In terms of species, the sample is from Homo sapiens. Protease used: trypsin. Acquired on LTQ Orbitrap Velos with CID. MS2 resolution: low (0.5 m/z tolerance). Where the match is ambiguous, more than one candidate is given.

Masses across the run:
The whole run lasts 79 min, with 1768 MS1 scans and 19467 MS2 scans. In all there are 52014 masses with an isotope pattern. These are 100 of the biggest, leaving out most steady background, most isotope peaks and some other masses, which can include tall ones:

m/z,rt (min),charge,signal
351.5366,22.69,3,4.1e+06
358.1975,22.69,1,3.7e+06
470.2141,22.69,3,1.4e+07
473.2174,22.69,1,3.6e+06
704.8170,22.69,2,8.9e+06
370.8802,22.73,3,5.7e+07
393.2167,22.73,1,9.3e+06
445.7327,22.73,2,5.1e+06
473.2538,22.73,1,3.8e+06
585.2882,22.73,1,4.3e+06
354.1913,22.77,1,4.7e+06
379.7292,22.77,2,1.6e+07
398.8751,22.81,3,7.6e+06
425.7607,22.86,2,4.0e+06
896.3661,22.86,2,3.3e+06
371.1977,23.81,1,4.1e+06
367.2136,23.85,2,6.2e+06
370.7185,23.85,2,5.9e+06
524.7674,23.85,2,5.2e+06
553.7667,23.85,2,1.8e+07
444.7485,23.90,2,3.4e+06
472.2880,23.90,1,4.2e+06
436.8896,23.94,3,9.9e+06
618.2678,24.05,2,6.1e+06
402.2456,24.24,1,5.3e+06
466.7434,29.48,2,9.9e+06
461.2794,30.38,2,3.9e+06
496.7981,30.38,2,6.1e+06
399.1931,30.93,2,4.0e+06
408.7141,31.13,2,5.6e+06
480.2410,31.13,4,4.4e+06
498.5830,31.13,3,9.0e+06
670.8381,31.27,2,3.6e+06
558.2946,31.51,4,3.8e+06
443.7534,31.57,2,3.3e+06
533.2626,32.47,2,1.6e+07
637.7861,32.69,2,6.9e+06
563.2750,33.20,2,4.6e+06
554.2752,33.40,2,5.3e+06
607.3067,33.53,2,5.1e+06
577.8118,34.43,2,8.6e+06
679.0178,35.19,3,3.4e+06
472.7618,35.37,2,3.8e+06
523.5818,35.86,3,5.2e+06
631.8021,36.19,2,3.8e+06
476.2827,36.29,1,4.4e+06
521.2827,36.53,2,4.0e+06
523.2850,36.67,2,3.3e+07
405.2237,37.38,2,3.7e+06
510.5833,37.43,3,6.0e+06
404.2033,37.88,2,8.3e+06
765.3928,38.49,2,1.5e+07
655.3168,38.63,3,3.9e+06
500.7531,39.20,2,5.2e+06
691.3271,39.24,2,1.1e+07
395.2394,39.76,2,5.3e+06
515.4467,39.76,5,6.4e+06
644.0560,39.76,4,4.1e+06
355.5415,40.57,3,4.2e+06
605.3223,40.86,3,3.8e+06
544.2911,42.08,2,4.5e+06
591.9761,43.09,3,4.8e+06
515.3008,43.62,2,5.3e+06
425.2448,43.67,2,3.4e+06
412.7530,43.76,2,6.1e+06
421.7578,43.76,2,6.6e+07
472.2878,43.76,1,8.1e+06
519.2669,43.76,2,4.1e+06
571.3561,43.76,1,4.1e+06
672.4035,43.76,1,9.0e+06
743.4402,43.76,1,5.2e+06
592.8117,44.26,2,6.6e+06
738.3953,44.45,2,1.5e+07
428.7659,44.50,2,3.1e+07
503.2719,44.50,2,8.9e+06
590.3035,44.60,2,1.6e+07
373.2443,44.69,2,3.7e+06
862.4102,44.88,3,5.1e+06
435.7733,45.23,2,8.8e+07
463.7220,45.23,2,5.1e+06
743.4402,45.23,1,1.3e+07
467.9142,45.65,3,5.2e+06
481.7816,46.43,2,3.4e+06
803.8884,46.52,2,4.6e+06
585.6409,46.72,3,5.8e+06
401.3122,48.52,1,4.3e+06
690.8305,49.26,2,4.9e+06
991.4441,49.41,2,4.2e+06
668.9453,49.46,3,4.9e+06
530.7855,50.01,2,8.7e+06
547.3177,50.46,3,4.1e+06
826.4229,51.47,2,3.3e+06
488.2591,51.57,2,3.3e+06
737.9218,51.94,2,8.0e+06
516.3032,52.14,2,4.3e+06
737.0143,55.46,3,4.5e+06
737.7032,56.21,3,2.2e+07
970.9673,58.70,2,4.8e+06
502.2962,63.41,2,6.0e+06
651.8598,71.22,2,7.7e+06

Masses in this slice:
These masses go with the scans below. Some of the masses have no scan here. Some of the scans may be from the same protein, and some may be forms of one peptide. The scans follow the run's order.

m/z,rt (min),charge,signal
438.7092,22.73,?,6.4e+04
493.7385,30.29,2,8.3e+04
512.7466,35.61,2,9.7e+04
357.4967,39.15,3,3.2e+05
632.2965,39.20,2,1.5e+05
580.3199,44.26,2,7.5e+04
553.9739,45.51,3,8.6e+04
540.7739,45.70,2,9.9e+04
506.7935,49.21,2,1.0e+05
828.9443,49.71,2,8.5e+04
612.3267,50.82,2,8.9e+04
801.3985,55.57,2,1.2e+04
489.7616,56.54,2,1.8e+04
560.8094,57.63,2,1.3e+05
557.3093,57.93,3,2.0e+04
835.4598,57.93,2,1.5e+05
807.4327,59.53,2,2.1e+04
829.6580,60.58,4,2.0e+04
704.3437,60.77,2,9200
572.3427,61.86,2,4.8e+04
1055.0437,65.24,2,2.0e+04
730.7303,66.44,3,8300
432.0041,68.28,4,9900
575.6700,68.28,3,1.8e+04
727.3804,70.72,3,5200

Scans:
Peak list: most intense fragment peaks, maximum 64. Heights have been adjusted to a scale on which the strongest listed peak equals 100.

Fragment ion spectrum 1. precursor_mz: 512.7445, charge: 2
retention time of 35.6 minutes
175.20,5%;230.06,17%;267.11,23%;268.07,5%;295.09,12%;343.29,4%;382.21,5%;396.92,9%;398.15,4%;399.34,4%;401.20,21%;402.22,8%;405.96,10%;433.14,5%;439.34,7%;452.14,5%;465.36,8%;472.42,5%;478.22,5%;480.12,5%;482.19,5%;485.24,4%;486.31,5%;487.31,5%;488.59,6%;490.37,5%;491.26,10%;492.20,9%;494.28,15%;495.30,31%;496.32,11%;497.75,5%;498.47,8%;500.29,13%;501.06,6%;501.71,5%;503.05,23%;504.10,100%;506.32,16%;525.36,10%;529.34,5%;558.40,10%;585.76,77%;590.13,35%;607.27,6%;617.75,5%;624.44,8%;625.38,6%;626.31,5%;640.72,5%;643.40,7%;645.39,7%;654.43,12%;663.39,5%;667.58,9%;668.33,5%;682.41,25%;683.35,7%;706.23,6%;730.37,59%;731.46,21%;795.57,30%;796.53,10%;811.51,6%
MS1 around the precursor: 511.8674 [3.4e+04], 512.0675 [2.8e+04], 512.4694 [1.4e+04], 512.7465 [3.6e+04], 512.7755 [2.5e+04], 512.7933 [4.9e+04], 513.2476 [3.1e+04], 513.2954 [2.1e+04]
Assigned peaks:
mz,ion
504.10,prec-H2O++
730.37,y6
267.11,a2
401.20,y3
731.46,y6 isotope
295.09,b2
624.44,b5
402.22,y3 isotope
643.40,y5
607.27,b5-NH3
478.22,b4-H2O
529.34,y4
175.20,y1
382.21,b3
Proposed peptide: FFSNQPER
Assignment confidence: confident, 99%
Runners-up: none in contention
Source protein: Histone-lysine N-methyltransferase NSD3 (NSD3, Q9BZ95)

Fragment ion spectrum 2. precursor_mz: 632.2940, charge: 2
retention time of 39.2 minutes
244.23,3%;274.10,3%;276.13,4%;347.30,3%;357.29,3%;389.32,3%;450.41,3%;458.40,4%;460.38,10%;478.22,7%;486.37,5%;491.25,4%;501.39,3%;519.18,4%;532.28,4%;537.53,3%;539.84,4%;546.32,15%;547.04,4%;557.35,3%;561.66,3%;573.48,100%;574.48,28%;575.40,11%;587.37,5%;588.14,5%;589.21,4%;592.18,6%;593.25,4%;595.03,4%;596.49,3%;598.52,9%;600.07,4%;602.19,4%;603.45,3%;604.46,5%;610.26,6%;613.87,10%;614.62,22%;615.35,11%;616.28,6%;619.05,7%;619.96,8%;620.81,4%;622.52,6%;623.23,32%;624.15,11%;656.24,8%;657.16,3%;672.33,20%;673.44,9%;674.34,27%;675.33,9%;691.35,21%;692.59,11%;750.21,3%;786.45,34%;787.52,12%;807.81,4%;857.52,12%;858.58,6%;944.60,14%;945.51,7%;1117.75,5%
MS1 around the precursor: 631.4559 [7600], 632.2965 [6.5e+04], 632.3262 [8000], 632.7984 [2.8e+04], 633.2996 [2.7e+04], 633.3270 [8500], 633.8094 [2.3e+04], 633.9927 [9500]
Assigned peaks:
mz,ion
573.48,y5
786.45,y7
623.23,prec-H2O++
574.48,y5 isotope
674.34,b7-NH3
691.35,b7
672.33,y6
546.32,y10++
944.60,y9
857.52,y8
787.52,y7 isotope
673.44,y6 isotope
675.33,b7-NH3 isotope
478.22,b5
945.51,y9 isotope
592.18,b6
858.58,y8 isotope
276.13,y2
347.30,y3
389.32,b4-H2O
Proposed peptide: GDFSANVPEAEK
Assignment confidence: confident, 99%
Runners-up: none in contention
Source protein: Methylcytosine dioxygenase TET1 (TET1, Q8NFU7)

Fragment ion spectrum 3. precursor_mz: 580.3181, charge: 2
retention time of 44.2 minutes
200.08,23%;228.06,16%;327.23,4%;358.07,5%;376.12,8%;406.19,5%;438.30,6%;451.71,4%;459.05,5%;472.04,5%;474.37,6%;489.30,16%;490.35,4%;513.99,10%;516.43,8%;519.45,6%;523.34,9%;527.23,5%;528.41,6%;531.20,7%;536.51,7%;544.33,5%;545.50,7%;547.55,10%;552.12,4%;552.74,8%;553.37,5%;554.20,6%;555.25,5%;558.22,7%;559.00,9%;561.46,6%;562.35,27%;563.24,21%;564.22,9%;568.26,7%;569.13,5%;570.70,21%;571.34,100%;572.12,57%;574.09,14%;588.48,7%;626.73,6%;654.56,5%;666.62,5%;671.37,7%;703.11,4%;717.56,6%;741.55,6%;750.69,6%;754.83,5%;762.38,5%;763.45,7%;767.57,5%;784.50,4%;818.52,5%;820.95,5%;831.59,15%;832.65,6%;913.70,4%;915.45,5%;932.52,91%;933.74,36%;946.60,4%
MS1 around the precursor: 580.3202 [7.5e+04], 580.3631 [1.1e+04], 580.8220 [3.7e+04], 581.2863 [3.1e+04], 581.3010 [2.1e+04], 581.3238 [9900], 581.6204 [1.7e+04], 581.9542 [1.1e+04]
Assigned peaks:
mz,ion
571.34,prec-H2O++
932.52,y8
200.08,a2
228.06,b2
489.30,y4
831.59,y7
523.34,y9++
376.12,y3
588.48,y5
671.37,b6
717.56,y6
832.65,y7 isotope
554.20,b5-H2O
915.45,y8-NH3
784.50,b7
490.35,y4 isotope
Proposed peptide: NITNEVLQTK
Assignment confidence: confident, 99%
Runners-up: none in contention
Source protein: SCL-interrupting locus protein (STIL, Q15468)

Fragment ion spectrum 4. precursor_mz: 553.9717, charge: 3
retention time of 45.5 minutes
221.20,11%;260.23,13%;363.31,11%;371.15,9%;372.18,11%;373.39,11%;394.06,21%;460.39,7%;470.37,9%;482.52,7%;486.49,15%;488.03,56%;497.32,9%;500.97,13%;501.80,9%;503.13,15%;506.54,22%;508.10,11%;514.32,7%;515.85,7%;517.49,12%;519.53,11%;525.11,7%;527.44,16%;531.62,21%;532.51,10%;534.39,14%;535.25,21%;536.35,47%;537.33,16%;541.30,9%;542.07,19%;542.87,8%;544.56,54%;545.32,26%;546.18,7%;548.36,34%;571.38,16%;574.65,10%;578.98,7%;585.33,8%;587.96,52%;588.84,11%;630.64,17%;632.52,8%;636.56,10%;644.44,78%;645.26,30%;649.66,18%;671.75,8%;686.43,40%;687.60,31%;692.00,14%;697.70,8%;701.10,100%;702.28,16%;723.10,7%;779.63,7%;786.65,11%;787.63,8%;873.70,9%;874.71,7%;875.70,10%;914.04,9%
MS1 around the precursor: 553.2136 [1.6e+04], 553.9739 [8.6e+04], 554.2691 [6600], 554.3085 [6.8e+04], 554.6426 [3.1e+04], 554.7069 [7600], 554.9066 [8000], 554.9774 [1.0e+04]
Assigned peaks:
mz,ion
701.10,b12++
644.44,b11++
488.03,y8++
587.96,b10++
686.43,b6
548.36,prec-H2O+++
506.54,b9++
394.06,y6++ or b7++
649.66,y5
571.38,b5
486.49,y4
260.23,y2
786.65,y6
373.39,y3
873.70,y7
632.52,y5-NH3
578.98,b10-H2O++
Proposed peptide: RVVSEDTSHYILIK
Assignment confidence: confident, 99%
Runners-up: none in contention
Source protein: DNA excision repair protein ERCC-5 (ERCC5, P28715)

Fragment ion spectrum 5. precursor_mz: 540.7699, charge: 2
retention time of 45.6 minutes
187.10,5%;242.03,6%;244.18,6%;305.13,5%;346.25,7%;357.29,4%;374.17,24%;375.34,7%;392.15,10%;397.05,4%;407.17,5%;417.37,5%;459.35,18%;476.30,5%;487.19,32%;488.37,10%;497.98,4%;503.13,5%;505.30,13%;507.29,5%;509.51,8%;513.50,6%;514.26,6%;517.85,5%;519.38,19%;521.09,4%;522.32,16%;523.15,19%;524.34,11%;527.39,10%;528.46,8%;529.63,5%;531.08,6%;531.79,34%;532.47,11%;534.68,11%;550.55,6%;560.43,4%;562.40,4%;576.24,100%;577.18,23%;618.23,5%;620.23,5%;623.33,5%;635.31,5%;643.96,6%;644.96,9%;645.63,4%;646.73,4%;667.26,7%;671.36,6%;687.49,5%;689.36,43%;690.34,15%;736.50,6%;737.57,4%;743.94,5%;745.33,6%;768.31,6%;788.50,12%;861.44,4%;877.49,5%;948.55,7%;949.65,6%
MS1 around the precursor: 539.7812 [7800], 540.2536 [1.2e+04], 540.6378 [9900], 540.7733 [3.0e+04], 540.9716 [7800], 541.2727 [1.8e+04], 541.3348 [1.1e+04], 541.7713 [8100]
Assigned peaks:
mz,ion
576.24,y5 or b5
689.36,y6
531.79,prec-H2O++
487.19,b4-H2O
374.17,b3-H2O
690.34,y6 isotope
505.30,y4
392.15,b3
488.37,b4-H2O isotope
375.34,b3-H2O isotope
671.36,y6-H2O
Proposed peptide: MMEIAKAMR
Assignment confidence: fairly confident, 90%
Runners-up: none in contention
Source protein: DNA-directed RNA polymerase I subunit RPA49 (POLR1E, Q9GZS1)

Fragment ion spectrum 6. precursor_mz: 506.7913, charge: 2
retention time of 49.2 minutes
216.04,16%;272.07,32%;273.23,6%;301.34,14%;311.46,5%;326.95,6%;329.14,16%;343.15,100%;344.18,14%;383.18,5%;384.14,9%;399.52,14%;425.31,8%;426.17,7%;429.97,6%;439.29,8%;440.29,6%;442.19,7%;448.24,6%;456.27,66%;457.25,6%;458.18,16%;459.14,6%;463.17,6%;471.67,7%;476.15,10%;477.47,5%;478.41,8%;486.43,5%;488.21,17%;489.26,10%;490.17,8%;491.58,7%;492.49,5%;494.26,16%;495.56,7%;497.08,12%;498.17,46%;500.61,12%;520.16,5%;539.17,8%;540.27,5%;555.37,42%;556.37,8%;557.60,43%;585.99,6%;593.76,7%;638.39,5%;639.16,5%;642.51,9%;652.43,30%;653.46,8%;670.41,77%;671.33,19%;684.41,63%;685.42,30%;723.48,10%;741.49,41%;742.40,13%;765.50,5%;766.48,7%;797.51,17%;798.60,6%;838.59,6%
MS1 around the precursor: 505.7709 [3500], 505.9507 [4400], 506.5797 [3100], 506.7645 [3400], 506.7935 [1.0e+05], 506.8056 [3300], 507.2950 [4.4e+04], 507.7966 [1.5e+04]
Assigned peaks:
mz,ion
343.15,y3
670.41,b7
456.27,y4
684.41,y6
498.17,prec-H2O++
555.37,y5
741.49,b8
272.07,y2
685.42,y6 isotope
652.43,b7-H2O
671.33,b7 isotope
797.51,y7
458.18,b5
329.14,b4
216.04,b3
399.52,y7++
742.40,b8 isotope
723.48,b8-H2O
653.46,b7-H2O isotope
439.29,y4-NH3
556.37,y5 isotope
798.60,y7 isotope
838.59,b9
459.14,b5 isotope
457.25,y4 isotope
Proposed peptide: SGAIEVLAPR
Assignment confidence: confident, 99%
Runners-up: none in contention
Source protein: Methylcytosine dioxygenase TET1 (TET1, Q8NFU7)

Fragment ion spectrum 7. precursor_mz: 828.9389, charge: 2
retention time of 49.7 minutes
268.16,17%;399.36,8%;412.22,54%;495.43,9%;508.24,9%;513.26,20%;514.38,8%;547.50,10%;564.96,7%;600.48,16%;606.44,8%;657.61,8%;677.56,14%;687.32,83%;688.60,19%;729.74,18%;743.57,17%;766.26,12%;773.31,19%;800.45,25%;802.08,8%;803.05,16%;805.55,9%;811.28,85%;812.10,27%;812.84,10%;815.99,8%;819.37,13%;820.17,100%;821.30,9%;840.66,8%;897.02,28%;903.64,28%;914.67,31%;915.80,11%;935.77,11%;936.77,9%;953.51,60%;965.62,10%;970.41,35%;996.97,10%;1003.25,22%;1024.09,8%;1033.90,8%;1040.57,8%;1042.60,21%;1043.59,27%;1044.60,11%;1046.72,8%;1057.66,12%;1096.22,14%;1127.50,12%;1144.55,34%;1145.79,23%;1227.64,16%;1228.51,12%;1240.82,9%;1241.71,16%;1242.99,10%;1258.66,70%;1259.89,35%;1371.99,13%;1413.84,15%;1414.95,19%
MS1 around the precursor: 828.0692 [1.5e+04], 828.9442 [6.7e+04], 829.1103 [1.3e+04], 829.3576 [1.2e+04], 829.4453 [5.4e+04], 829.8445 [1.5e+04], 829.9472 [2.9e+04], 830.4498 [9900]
Assigned peaks:
mz,ion
820.17,prec-H2O++
687.32,y7
1258.66,y12
953.51,b9-NH3
412.22,y4
970.41,b9
1144.55,y11
914.67,y9
1043.59,y10
800.45,y8
513.26,y5 or b5
268.16,b3-H2O
1227.64,b12-H2O
1127.50,b11-NH3 or y11-NH3
1057.66,b10
1228.51,b12-H2O isotope
915.80,y9 isotope
1044.60,y10 isotope
399.36,b4
1040.57,b10-NH3
Proposed peptide: ATILNTENLSSTPAPK
Assignment confidence: confident, 99%
Runners-up: none in contention
Source protein: DNA cross-link repair 1A protein (DCLRE1A, Q6PJP8)

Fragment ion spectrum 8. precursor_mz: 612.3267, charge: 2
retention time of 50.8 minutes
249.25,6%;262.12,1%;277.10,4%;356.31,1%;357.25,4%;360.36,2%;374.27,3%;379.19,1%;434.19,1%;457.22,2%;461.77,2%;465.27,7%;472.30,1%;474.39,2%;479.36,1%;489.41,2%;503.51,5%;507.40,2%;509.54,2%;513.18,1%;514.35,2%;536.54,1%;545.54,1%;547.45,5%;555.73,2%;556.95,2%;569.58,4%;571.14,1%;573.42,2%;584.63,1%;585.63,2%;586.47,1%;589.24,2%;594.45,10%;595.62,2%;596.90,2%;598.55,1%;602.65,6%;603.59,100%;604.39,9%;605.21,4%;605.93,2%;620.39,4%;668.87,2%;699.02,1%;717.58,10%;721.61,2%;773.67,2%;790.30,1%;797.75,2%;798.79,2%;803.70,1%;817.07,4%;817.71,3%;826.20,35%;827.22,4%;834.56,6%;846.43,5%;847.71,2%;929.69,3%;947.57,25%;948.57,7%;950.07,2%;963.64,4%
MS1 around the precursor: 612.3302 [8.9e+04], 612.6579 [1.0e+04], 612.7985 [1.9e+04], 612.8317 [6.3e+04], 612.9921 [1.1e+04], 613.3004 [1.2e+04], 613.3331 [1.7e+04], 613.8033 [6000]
Assigned peaks:
mz,ion
603.59,prec-H2O++
947.57,y8
717.58,y6
948.57,y8 isotope
249.25,a2
503.51,y4
846.43,y7
277.10,b2
357.25,y3-NH3
620.39,b5
374.27,y3
929.69,y8-H2O
507.40,b4
474.39,y8++
721.61,b6
Proposed peptide: LYTELTENLK
Assignment confidence: confident, 99%
Runners-up: none in contention
Source protein: Methylcytosine dioxygenase TET1 (TET1, Q8NFU7)

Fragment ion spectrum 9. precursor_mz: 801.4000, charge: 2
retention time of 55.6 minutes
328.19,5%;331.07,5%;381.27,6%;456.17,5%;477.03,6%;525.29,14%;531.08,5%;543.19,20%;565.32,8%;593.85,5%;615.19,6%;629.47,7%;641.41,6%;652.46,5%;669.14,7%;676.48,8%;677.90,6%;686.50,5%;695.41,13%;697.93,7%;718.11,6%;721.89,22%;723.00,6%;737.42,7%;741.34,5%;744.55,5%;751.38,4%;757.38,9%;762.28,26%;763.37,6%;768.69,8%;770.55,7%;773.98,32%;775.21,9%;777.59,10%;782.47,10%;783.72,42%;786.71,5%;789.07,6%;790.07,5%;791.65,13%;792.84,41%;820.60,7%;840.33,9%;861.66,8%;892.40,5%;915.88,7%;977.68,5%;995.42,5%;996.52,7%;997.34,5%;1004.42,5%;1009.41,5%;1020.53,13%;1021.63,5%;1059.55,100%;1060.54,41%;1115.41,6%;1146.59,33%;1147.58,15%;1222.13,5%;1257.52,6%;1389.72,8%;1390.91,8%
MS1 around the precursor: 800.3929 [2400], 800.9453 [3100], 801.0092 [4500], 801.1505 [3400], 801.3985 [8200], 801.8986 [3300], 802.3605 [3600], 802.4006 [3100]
Assigned peaks:
mz,ion
1059.55,y9
1060.54,y9 isotope
792.84,prec-H2O++
1146.59,y10
762.28,y6
543.19,b5
1147.58,y10 isotope
525.29,b5-H2O
695.41,y12++
840.33,b8
861.66,y7
1390.91,y12 isotope
1389.72,y12
615.19,y5
763.37,y6 isotope
1257.52,y11-NH3
381.27,y3
456.17,b4
328.19,b3
741.34,b7
Proposed peptide: VLDQSPTVM(+15.99)FSSFK
Assignment confidence: fairly confident, 90%
Runners-up: none in contention
Source protein: Protein PRR14L (PRR14L, Q5THK1)

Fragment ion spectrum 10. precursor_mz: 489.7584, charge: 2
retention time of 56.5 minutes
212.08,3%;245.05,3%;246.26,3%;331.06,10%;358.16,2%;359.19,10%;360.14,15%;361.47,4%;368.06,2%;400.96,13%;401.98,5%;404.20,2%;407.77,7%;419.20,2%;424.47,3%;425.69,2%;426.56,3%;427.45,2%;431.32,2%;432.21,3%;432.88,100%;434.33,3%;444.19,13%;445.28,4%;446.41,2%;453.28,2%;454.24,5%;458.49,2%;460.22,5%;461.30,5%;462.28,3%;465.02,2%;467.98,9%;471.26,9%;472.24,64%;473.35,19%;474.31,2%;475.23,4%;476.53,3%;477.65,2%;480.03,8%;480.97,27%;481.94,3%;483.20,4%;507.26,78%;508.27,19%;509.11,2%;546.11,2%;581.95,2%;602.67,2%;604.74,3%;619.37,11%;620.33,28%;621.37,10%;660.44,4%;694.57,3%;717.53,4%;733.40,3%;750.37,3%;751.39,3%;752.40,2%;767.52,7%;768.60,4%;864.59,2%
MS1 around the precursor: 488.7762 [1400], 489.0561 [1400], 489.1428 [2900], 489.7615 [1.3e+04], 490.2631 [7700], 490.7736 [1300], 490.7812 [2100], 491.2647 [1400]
Assigned peaks:
mz,ion
432.88,y7++
507.26,y4
472.24,b5
620.33,y5
480.97,prec-H2O++
508.27,y4 isotope
473.35,b5 isotope
360.14,y3
619.37,b6
359.19,b4
621.37,y5 isotope
454.24,b5-H2O
246.26,y2
733.40,b7
750.37,y6-NH3
212.08,b3
Proposed peptide: GGPFLFNAR
Assignment confidence: confident, 99%
Runners-up: none in contention
Source protein: Protein PRR14L (PRR14L, Q5THK1)

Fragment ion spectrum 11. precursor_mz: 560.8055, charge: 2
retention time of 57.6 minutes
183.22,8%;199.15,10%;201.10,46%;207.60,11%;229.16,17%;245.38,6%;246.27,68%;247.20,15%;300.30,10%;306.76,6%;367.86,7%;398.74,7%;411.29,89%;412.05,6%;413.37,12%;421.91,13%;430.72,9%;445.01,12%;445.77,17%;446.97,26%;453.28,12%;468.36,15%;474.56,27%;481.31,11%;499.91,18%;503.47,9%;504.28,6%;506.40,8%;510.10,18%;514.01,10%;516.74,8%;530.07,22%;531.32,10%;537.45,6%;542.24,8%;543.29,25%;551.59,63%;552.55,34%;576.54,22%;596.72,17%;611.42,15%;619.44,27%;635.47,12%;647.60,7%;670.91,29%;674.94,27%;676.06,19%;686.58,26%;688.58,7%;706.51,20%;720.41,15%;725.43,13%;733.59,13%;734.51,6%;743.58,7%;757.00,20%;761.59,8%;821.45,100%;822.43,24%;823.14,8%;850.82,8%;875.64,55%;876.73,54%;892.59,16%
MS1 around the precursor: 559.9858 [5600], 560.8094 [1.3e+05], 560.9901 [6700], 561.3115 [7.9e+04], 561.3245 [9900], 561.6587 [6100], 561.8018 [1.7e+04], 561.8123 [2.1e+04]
Assigned peaks:
mz,ion
821.45,y7
411.29,y7++
246.27,y2
551.59,prec-H2O++
875.64,b8
201.10,a2
446.97,y8++
822.43,y7 isotope
706.51,y6-H2O
229.16,b2
892.59,y8
611.42,y5
300.30,b3
503.47,y9++
647.60,b6
Proposed peptide: DLAPLHLDAR
Assignment confidence: confident, 98%
Runners-up: none in contention
Source protein: General transcription factor 3C polypeptide 3 (GTF3C3, Q9Y5Q9)

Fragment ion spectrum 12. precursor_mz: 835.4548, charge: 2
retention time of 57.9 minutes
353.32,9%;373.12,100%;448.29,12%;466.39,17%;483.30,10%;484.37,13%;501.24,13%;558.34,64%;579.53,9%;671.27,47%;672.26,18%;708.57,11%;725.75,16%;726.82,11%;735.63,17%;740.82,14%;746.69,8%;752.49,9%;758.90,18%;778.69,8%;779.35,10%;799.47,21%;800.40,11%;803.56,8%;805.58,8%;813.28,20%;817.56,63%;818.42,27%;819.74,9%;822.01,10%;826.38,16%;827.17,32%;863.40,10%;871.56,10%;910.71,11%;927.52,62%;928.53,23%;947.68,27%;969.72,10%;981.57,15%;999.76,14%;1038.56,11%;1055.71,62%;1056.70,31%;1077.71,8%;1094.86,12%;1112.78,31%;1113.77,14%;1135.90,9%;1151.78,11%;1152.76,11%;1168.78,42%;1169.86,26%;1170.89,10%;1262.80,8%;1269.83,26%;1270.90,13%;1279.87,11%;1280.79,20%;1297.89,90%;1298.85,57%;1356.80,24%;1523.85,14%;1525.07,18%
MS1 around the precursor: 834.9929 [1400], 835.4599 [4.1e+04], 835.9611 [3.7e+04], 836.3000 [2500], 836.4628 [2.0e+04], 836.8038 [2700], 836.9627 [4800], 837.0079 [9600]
Assigned peaks:
mz,ion
373.12,y3
1297.89,b12
558.34,y5
1055.71,y9
927.52,y8
1298.85,b12 isotope
671.27,y6
1168.78,y10
1112.78,b10
1056.70,y9 isotope
1269.83,y11
1356.80,y12
928.53,y8 isotope
799.47,y7
1280.79,b12-NH3
672.26,y6 isotope
735.63,y13++
826.38,prec-H2O++
981.57,b9-H2O
1523.85,b14
999.76,b9
1113.77,b10 isotope
484.37,b5-H2O or y4-NH3
501.24,y4
1270.90,y11 isotope
1094.86,b10-H2O
1151.78,b11-H2O or y10-NH3
1038.56,y9-NH3
800.40,y7 isotope
1279.87,b12-H2O
871.56,b8
779.35,y14++
483.30,y4-H2O
Proposed peptide: ISLSTLQQQLGQPEK
Assignment confidence: confident, 99%
Runners-up: none in contention
Source protein: General transcription factor 3C polypeptide 3 (GTF3C3, Q9Y5Q9)

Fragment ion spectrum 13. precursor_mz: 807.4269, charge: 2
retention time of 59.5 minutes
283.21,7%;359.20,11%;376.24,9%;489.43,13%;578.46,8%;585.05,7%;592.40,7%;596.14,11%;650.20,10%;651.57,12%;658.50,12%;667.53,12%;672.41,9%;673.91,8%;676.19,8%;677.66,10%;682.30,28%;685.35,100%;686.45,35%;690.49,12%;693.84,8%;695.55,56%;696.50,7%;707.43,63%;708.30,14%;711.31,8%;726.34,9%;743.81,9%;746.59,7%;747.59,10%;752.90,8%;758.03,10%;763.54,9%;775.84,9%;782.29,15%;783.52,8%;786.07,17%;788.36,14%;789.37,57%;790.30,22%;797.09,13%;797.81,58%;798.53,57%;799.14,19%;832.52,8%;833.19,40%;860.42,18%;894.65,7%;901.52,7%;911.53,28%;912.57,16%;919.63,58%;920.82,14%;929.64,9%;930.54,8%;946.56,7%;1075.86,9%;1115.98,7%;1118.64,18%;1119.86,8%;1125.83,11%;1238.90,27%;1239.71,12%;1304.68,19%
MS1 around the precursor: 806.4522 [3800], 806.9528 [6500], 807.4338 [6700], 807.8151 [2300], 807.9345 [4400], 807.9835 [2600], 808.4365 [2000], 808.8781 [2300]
Assigned peaks:
mz,ion
685.35,y6
919.63,y8
798.53,prec-H2O++
695.55,b7 or y13++
686.45,y6 isotope
911.53,b9-H2O
1238.90,b12
920.82,y8 isotope
489.43,y4
1239.71,b12 isotope
667.53,y6-H2O or a7
1125.83,b11
929.64,b9
1075.86,y10
376.24,y3
578.46,b6-H2O
832.52,y7
Proposed peptide: (-17.03)-QLLNSGVSM(+15.99)PVIQTK
Assignment confidence: confident, 99%
Runners-up: none in contention
Source protein: Nucleolus and neural progenitor protein (NEPRO, Q6NW34)

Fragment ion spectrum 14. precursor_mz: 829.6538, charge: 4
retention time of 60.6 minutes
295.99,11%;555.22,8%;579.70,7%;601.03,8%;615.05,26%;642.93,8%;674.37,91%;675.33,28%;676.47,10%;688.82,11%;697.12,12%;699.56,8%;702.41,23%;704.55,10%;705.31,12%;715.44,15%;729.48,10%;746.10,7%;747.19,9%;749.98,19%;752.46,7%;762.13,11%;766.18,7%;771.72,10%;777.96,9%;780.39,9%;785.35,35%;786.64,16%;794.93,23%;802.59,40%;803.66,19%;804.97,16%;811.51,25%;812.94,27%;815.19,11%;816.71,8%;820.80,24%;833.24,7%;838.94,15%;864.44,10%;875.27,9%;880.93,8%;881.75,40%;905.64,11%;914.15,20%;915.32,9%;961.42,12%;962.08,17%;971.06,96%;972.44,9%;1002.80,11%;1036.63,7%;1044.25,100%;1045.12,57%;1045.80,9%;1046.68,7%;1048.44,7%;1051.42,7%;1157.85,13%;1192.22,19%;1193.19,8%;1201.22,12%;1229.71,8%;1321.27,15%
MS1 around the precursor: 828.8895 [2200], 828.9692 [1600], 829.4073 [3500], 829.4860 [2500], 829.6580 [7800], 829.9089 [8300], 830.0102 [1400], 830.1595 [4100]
Assigned peaks:
mz,ion
1044.25,b18++
971.06,b17++
674.37,y6
802.59,y7
881.75,b23+++
675.33,y6 isotope
615.05,y11++
749.98,b13++
1192.22,b21-H2O++
803.66,y7 isotope
962.08,b17-H2O++
838.94,b22+++
715.44,b6
1157.85,b20++
1201.22,b21++
1002.80,y9 or y18++
905.64,b16-H2O++
Proposed peptide: AEFTQ(+0.98)HPEKENEGDITIFPESLQPSETLK
Assignment confidence: tentative, 60%
Runners-up: AEFTQHPEKEN(+0.98)EGDITIFPESLQPSETLK (doubtful, 15%)
Positional isomers that this scan does not fully resolve.
Source protein: SCL-interrupting locus protein (STIL, Q15468), if the peptide is right

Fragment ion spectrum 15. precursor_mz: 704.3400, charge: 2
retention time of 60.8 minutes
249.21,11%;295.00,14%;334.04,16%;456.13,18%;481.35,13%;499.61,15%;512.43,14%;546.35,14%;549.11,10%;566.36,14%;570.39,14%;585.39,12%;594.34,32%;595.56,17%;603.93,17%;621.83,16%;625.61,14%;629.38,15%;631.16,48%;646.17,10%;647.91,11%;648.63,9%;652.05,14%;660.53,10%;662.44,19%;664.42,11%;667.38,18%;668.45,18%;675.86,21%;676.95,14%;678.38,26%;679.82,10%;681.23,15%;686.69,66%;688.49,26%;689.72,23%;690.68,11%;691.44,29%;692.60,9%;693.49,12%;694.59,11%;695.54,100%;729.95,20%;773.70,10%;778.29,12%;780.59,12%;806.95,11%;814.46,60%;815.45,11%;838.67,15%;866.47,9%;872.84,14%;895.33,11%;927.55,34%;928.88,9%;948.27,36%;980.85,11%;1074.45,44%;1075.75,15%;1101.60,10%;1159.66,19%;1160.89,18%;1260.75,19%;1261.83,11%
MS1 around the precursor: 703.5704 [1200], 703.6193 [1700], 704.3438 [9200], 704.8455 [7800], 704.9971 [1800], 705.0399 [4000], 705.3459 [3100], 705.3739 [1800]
Assigned peaks:
mz,ion
695.54,prec-H2O++
814.46,y7
631.16,b11++
1074.45,y9
927.55,y8
594.34,b5 or y10++
691.44,b6-H2O
675.86,y11++
1260.75,b11
1159.66,b10
566.36,a5
570.39,y5
481.35,b4
815.45,y7 isotope
1261.83,b11 isotope
249.21,y2
692.60,b6-H2O isotope
Proposed peptide: GYIFIDEAHITE
Assignment confidence: confident, 99%
Runners-up: none in contention
Source protein: Alpha-2-macroglobulin (A2M, Q7SIH1, Bos taurus), a common contaminant

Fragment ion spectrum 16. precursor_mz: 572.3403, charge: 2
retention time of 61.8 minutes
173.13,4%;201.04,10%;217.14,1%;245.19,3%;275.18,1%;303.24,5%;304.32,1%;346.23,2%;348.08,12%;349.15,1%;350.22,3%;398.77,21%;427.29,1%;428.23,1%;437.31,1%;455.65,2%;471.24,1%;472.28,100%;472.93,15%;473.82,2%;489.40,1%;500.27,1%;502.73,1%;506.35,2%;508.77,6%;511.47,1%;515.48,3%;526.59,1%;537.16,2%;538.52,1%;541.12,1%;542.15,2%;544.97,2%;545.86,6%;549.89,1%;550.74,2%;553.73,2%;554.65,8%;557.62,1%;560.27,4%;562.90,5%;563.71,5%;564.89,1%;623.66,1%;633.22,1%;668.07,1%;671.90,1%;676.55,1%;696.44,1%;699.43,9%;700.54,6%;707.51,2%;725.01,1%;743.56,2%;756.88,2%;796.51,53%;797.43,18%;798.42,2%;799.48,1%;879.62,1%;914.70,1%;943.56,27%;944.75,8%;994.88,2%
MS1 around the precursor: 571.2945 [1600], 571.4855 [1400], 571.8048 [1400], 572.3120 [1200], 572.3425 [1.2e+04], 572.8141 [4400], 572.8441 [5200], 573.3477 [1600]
Assigned peaks:
mz,ion
472.28,y8++ or y4-NH3
796.51,y7
943.56,y8
398.77,y7++
797.43,y7 isotope
348.08,b3
201.04,b2
699.43,y6
944.75,y8 isotope
700.54,y6 isotope
173.13,a2
350.22,y6++
542.15,b5
Proposed peptide: TVFPPLTQIK
Assignment confidence: confident, 98%
Runners-up: none in contention
Source protein: Methylcytosine dioxygenase TET1 (TET1, Q8NFU7)

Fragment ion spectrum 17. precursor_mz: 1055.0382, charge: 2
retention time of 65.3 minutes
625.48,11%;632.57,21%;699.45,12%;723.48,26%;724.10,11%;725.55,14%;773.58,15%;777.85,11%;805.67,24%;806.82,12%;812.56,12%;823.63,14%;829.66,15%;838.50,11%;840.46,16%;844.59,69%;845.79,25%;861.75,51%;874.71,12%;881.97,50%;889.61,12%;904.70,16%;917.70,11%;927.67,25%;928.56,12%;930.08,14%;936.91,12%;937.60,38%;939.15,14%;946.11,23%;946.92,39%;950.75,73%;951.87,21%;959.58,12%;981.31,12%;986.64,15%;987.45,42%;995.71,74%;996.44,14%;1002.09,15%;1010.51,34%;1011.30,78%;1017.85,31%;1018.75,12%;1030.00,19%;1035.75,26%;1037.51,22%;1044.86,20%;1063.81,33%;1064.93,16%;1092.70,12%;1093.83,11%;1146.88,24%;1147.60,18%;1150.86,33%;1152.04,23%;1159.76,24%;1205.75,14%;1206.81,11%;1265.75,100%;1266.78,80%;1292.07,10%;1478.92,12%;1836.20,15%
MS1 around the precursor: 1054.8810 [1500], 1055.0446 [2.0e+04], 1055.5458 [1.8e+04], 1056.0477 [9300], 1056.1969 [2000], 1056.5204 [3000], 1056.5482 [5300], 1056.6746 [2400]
Assigned peaks:
mz,ion
1265.75,b11
1266.78,b11 isotope
995.71,b18++
950.75,b8
844.59,y8
1063.81,b9
1150.86,b10
1035.75,a9
723.48,b6
845.79,y8 isotope
1159.76,y11
1152.04,b10 isotope
946.11,b17++
632.57,y6
951.87,b8 isotope
1064.93,b9 isotope
959.58,y9
Proposed peptide: RPQELVNLLSDPDQGVEVT
Assignment confidence: leaning, 75%
Runners-up: none in contention
Source protein: Inter-alpha-trypsin inhibitor heavy chain H4 (ITIH4, Q3T052, Bos taurus), a common contaminant, if the peptide is right

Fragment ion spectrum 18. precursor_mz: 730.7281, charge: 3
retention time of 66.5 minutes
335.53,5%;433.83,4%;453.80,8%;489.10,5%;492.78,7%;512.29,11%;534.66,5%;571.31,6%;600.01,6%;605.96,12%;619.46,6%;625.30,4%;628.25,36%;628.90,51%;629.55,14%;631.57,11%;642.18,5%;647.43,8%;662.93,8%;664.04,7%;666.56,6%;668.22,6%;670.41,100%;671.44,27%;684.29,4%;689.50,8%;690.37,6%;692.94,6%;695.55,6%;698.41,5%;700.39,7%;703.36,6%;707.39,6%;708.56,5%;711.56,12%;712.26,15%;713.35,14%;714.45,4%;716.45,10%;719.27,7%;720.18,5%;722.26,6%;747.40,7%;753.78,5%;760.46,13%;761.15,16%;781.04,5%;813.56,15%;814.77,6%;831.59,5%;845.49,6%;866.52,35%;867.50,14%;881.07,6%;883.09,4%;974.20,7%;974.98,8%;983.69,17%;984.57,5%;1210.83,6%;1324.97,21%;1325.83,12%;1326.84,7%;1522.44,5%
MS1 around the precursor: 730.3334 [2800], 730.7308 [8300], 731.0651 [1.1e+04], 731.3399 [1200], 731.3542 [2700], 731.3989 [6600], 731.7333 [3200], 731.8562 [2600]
Assigned peaks:
mz,ion
670.41,y6
866.52,y8
671.44,y6 isotope
1324.97,b13
983.69,b10
761.15,b15++
813.56,b8
867.50,y8 isotope
1325.83,b13 isotope
605.96,b12++
711.56,b14++
689.50,y13++
662.93,b13++
666.56,b7-H2O
571.31,b6
1210.83,b12
984.57,b10 isotope
433.83,y8++
Proposed peptide: LLGESALEGINLNPVPSPNQK
Assignment confidence: fairly confident, 90%
Runners-up: none in contention
Source protein: DNA cross-link repair 1A protein (DCLRE1A, Q6PJP8)

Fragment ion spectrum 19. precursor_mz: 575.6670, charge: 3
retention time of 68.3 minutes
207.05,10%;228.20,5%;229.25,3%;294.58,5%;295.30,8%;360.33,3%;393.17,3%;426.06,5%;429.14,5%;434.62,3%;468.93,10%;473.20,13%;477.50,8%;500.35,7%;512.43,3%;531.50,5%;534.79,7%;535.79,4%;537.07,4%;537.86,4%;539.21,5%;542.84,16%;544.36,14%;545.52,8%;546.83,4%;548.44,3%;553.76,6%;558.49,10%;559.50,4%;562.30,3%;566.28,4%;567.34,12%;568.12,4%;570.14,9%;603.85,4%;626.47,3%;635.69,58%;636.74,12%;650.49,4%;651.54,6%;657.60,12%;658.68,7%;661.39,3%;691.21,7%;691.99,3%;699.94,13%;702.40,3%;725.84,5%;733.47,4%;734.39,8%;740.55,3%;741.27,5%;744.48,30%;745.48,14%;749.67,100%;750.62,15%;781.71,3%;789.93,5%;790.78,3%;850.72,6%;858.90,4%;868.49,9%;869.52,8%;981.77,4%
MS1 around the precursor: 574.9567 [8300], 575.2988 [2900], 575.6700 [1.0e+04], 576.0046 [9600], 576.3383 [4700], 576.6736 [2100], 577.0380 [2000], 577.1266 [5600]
Assigned peaks:
mz,ion
749.67,y13++
635.69,y11++
744.48,y6
542.84,y14+++
745.48,y6 isotope
544.36,y4
473.20,y8++
699.94,y12++
657.60,y5
868.49,b8
658.68,y5 isotope
534.79,b10++
228.20,b2
789.93,b14++
981.77,b9
733.47,b13++
Proposed peptide: VKVEPLDSLSLFHLK
Assignment confidence: confident, 99%
Runners-up: none in contention
Source protein: Methylcytosine dioxygenase TET1 (TET1, Q8NFU7)

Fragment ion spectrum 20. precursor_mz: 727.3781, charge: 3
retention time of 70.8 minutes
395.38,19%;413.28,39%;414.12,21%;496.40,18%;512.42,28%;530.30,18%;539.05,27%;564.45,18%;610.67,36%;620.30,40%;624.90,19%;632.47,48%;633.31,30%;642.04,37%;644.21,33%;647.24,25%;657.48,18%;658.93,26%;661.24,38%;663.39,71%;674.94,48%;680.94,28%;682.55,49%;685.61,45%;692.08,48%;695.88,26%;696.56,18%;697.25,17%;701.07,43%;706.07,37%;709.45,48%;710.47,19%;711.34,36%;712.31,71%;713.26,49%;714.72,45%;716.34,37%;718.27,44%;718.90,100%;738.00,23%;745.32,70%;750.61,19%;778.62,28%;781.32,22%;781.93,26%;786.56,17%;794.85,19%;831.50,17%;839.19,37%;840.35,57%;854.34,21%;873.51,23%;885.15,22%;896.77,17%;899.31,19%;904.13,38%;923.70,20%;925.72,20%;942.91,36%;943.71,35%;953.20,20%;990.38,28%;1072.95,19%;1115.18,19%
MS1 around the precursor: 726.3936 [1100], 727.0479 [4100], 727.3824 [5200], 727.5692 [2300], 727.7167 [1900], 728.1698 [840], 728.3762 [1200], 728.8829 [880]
Assigned peaks: -
Proposed peptide: unidentified

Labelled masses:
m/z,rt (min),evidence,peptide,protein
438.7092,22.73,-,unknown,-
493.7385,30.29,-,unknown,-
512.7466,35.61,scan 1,FFSNQPER,NSD3
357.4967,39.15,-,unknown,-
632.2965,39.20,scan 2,GDFSANVPEAEK,TET1
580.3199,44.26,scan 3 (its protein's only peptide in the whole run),NITNEVLQTK,STIL (rests on one peptide)
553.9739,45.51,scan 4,RVVSEDTSHYILIK,ERCC5
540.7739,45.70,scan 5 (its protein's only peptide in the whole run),MMEIAKAMR,POLR1E (rests on one peptide)
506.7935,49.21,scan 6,SGAIEVLAPR,TET1
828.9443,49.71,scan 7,ATILNTENLSSTPAPK,DCLRE1A
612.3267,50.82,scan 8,LYTELTENLK,TET1
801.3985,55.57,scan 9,VLDQSPTVM(+15.99)FSSFK,PRR14L
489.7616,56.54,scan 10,GGPFLFNAR,PRR14L
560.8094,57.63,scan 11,DLAPLHLDAR,GTF3C3
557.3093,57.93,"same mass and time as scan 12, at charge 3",ISLSTLQQQLGQPEK,GTF3C3
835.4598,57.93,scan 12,ISLSTLQQQLGQPEK,GTF3C3
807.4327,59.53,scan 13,(-17.03)-QLLNSGVSM(+15.99)PVIQTK,NEPRO
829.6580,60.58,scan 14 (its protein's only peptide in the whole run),AEFTQ(+0.98)HPEKENEGDITIFPESLQPSETLK (uncertain),"STIL, if the peptide is right (rests on one peptide)"
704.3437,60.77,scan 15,GYIFIDEAHITE,"A2M of Bos taurus, a contaminant"
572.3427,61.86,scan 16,TVFPPLTQIK,TET1
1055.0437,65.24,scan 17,RPQELVNLLSDPDQGVEVT (uncertain),"ITIH4 of Bos taurus, a contaminant, if the peptide is right"
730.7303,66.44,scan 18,LLGESALEGINLNPVPSPNQK,DCLRE1A
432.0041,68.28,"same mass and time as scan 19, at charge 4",VKVEPLDSLSLFHLK,TET1
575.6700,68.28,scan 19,VKVEPLDSLSLFHLK,TET1
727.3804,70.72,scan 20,unknown,-

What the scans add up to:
- Scans 2, 6, 8, 16 and 19: 5 peptides of Methylcytosine dioxygenase TET1 (TET1, Q8NFU7). These scans cover residues 724-735, 1234-1243, 1255-1269, 1533-1542 and 1731-1740 of its 2136 residues.
- Scans 7 and 18: 2 peptides of DNA cross-link repair 1A protein (DCLRE1A, Q6PJP8). These scans cover residues 518-533 and 574-594 of its 1040 residues.
- Scans 9 and 10: 2 peptides of Protein PRR14L (PRR14L, Q5THK1). These scans cover residues 410-418 and 941-954 of its 2151 residues.
- Scans 11 and 12: 2 peptides of General transcription factor 3C polypeptide 3 (GTF3C3, Q9Y5Q9). These scans cover residues 484-508 of its 886 residues.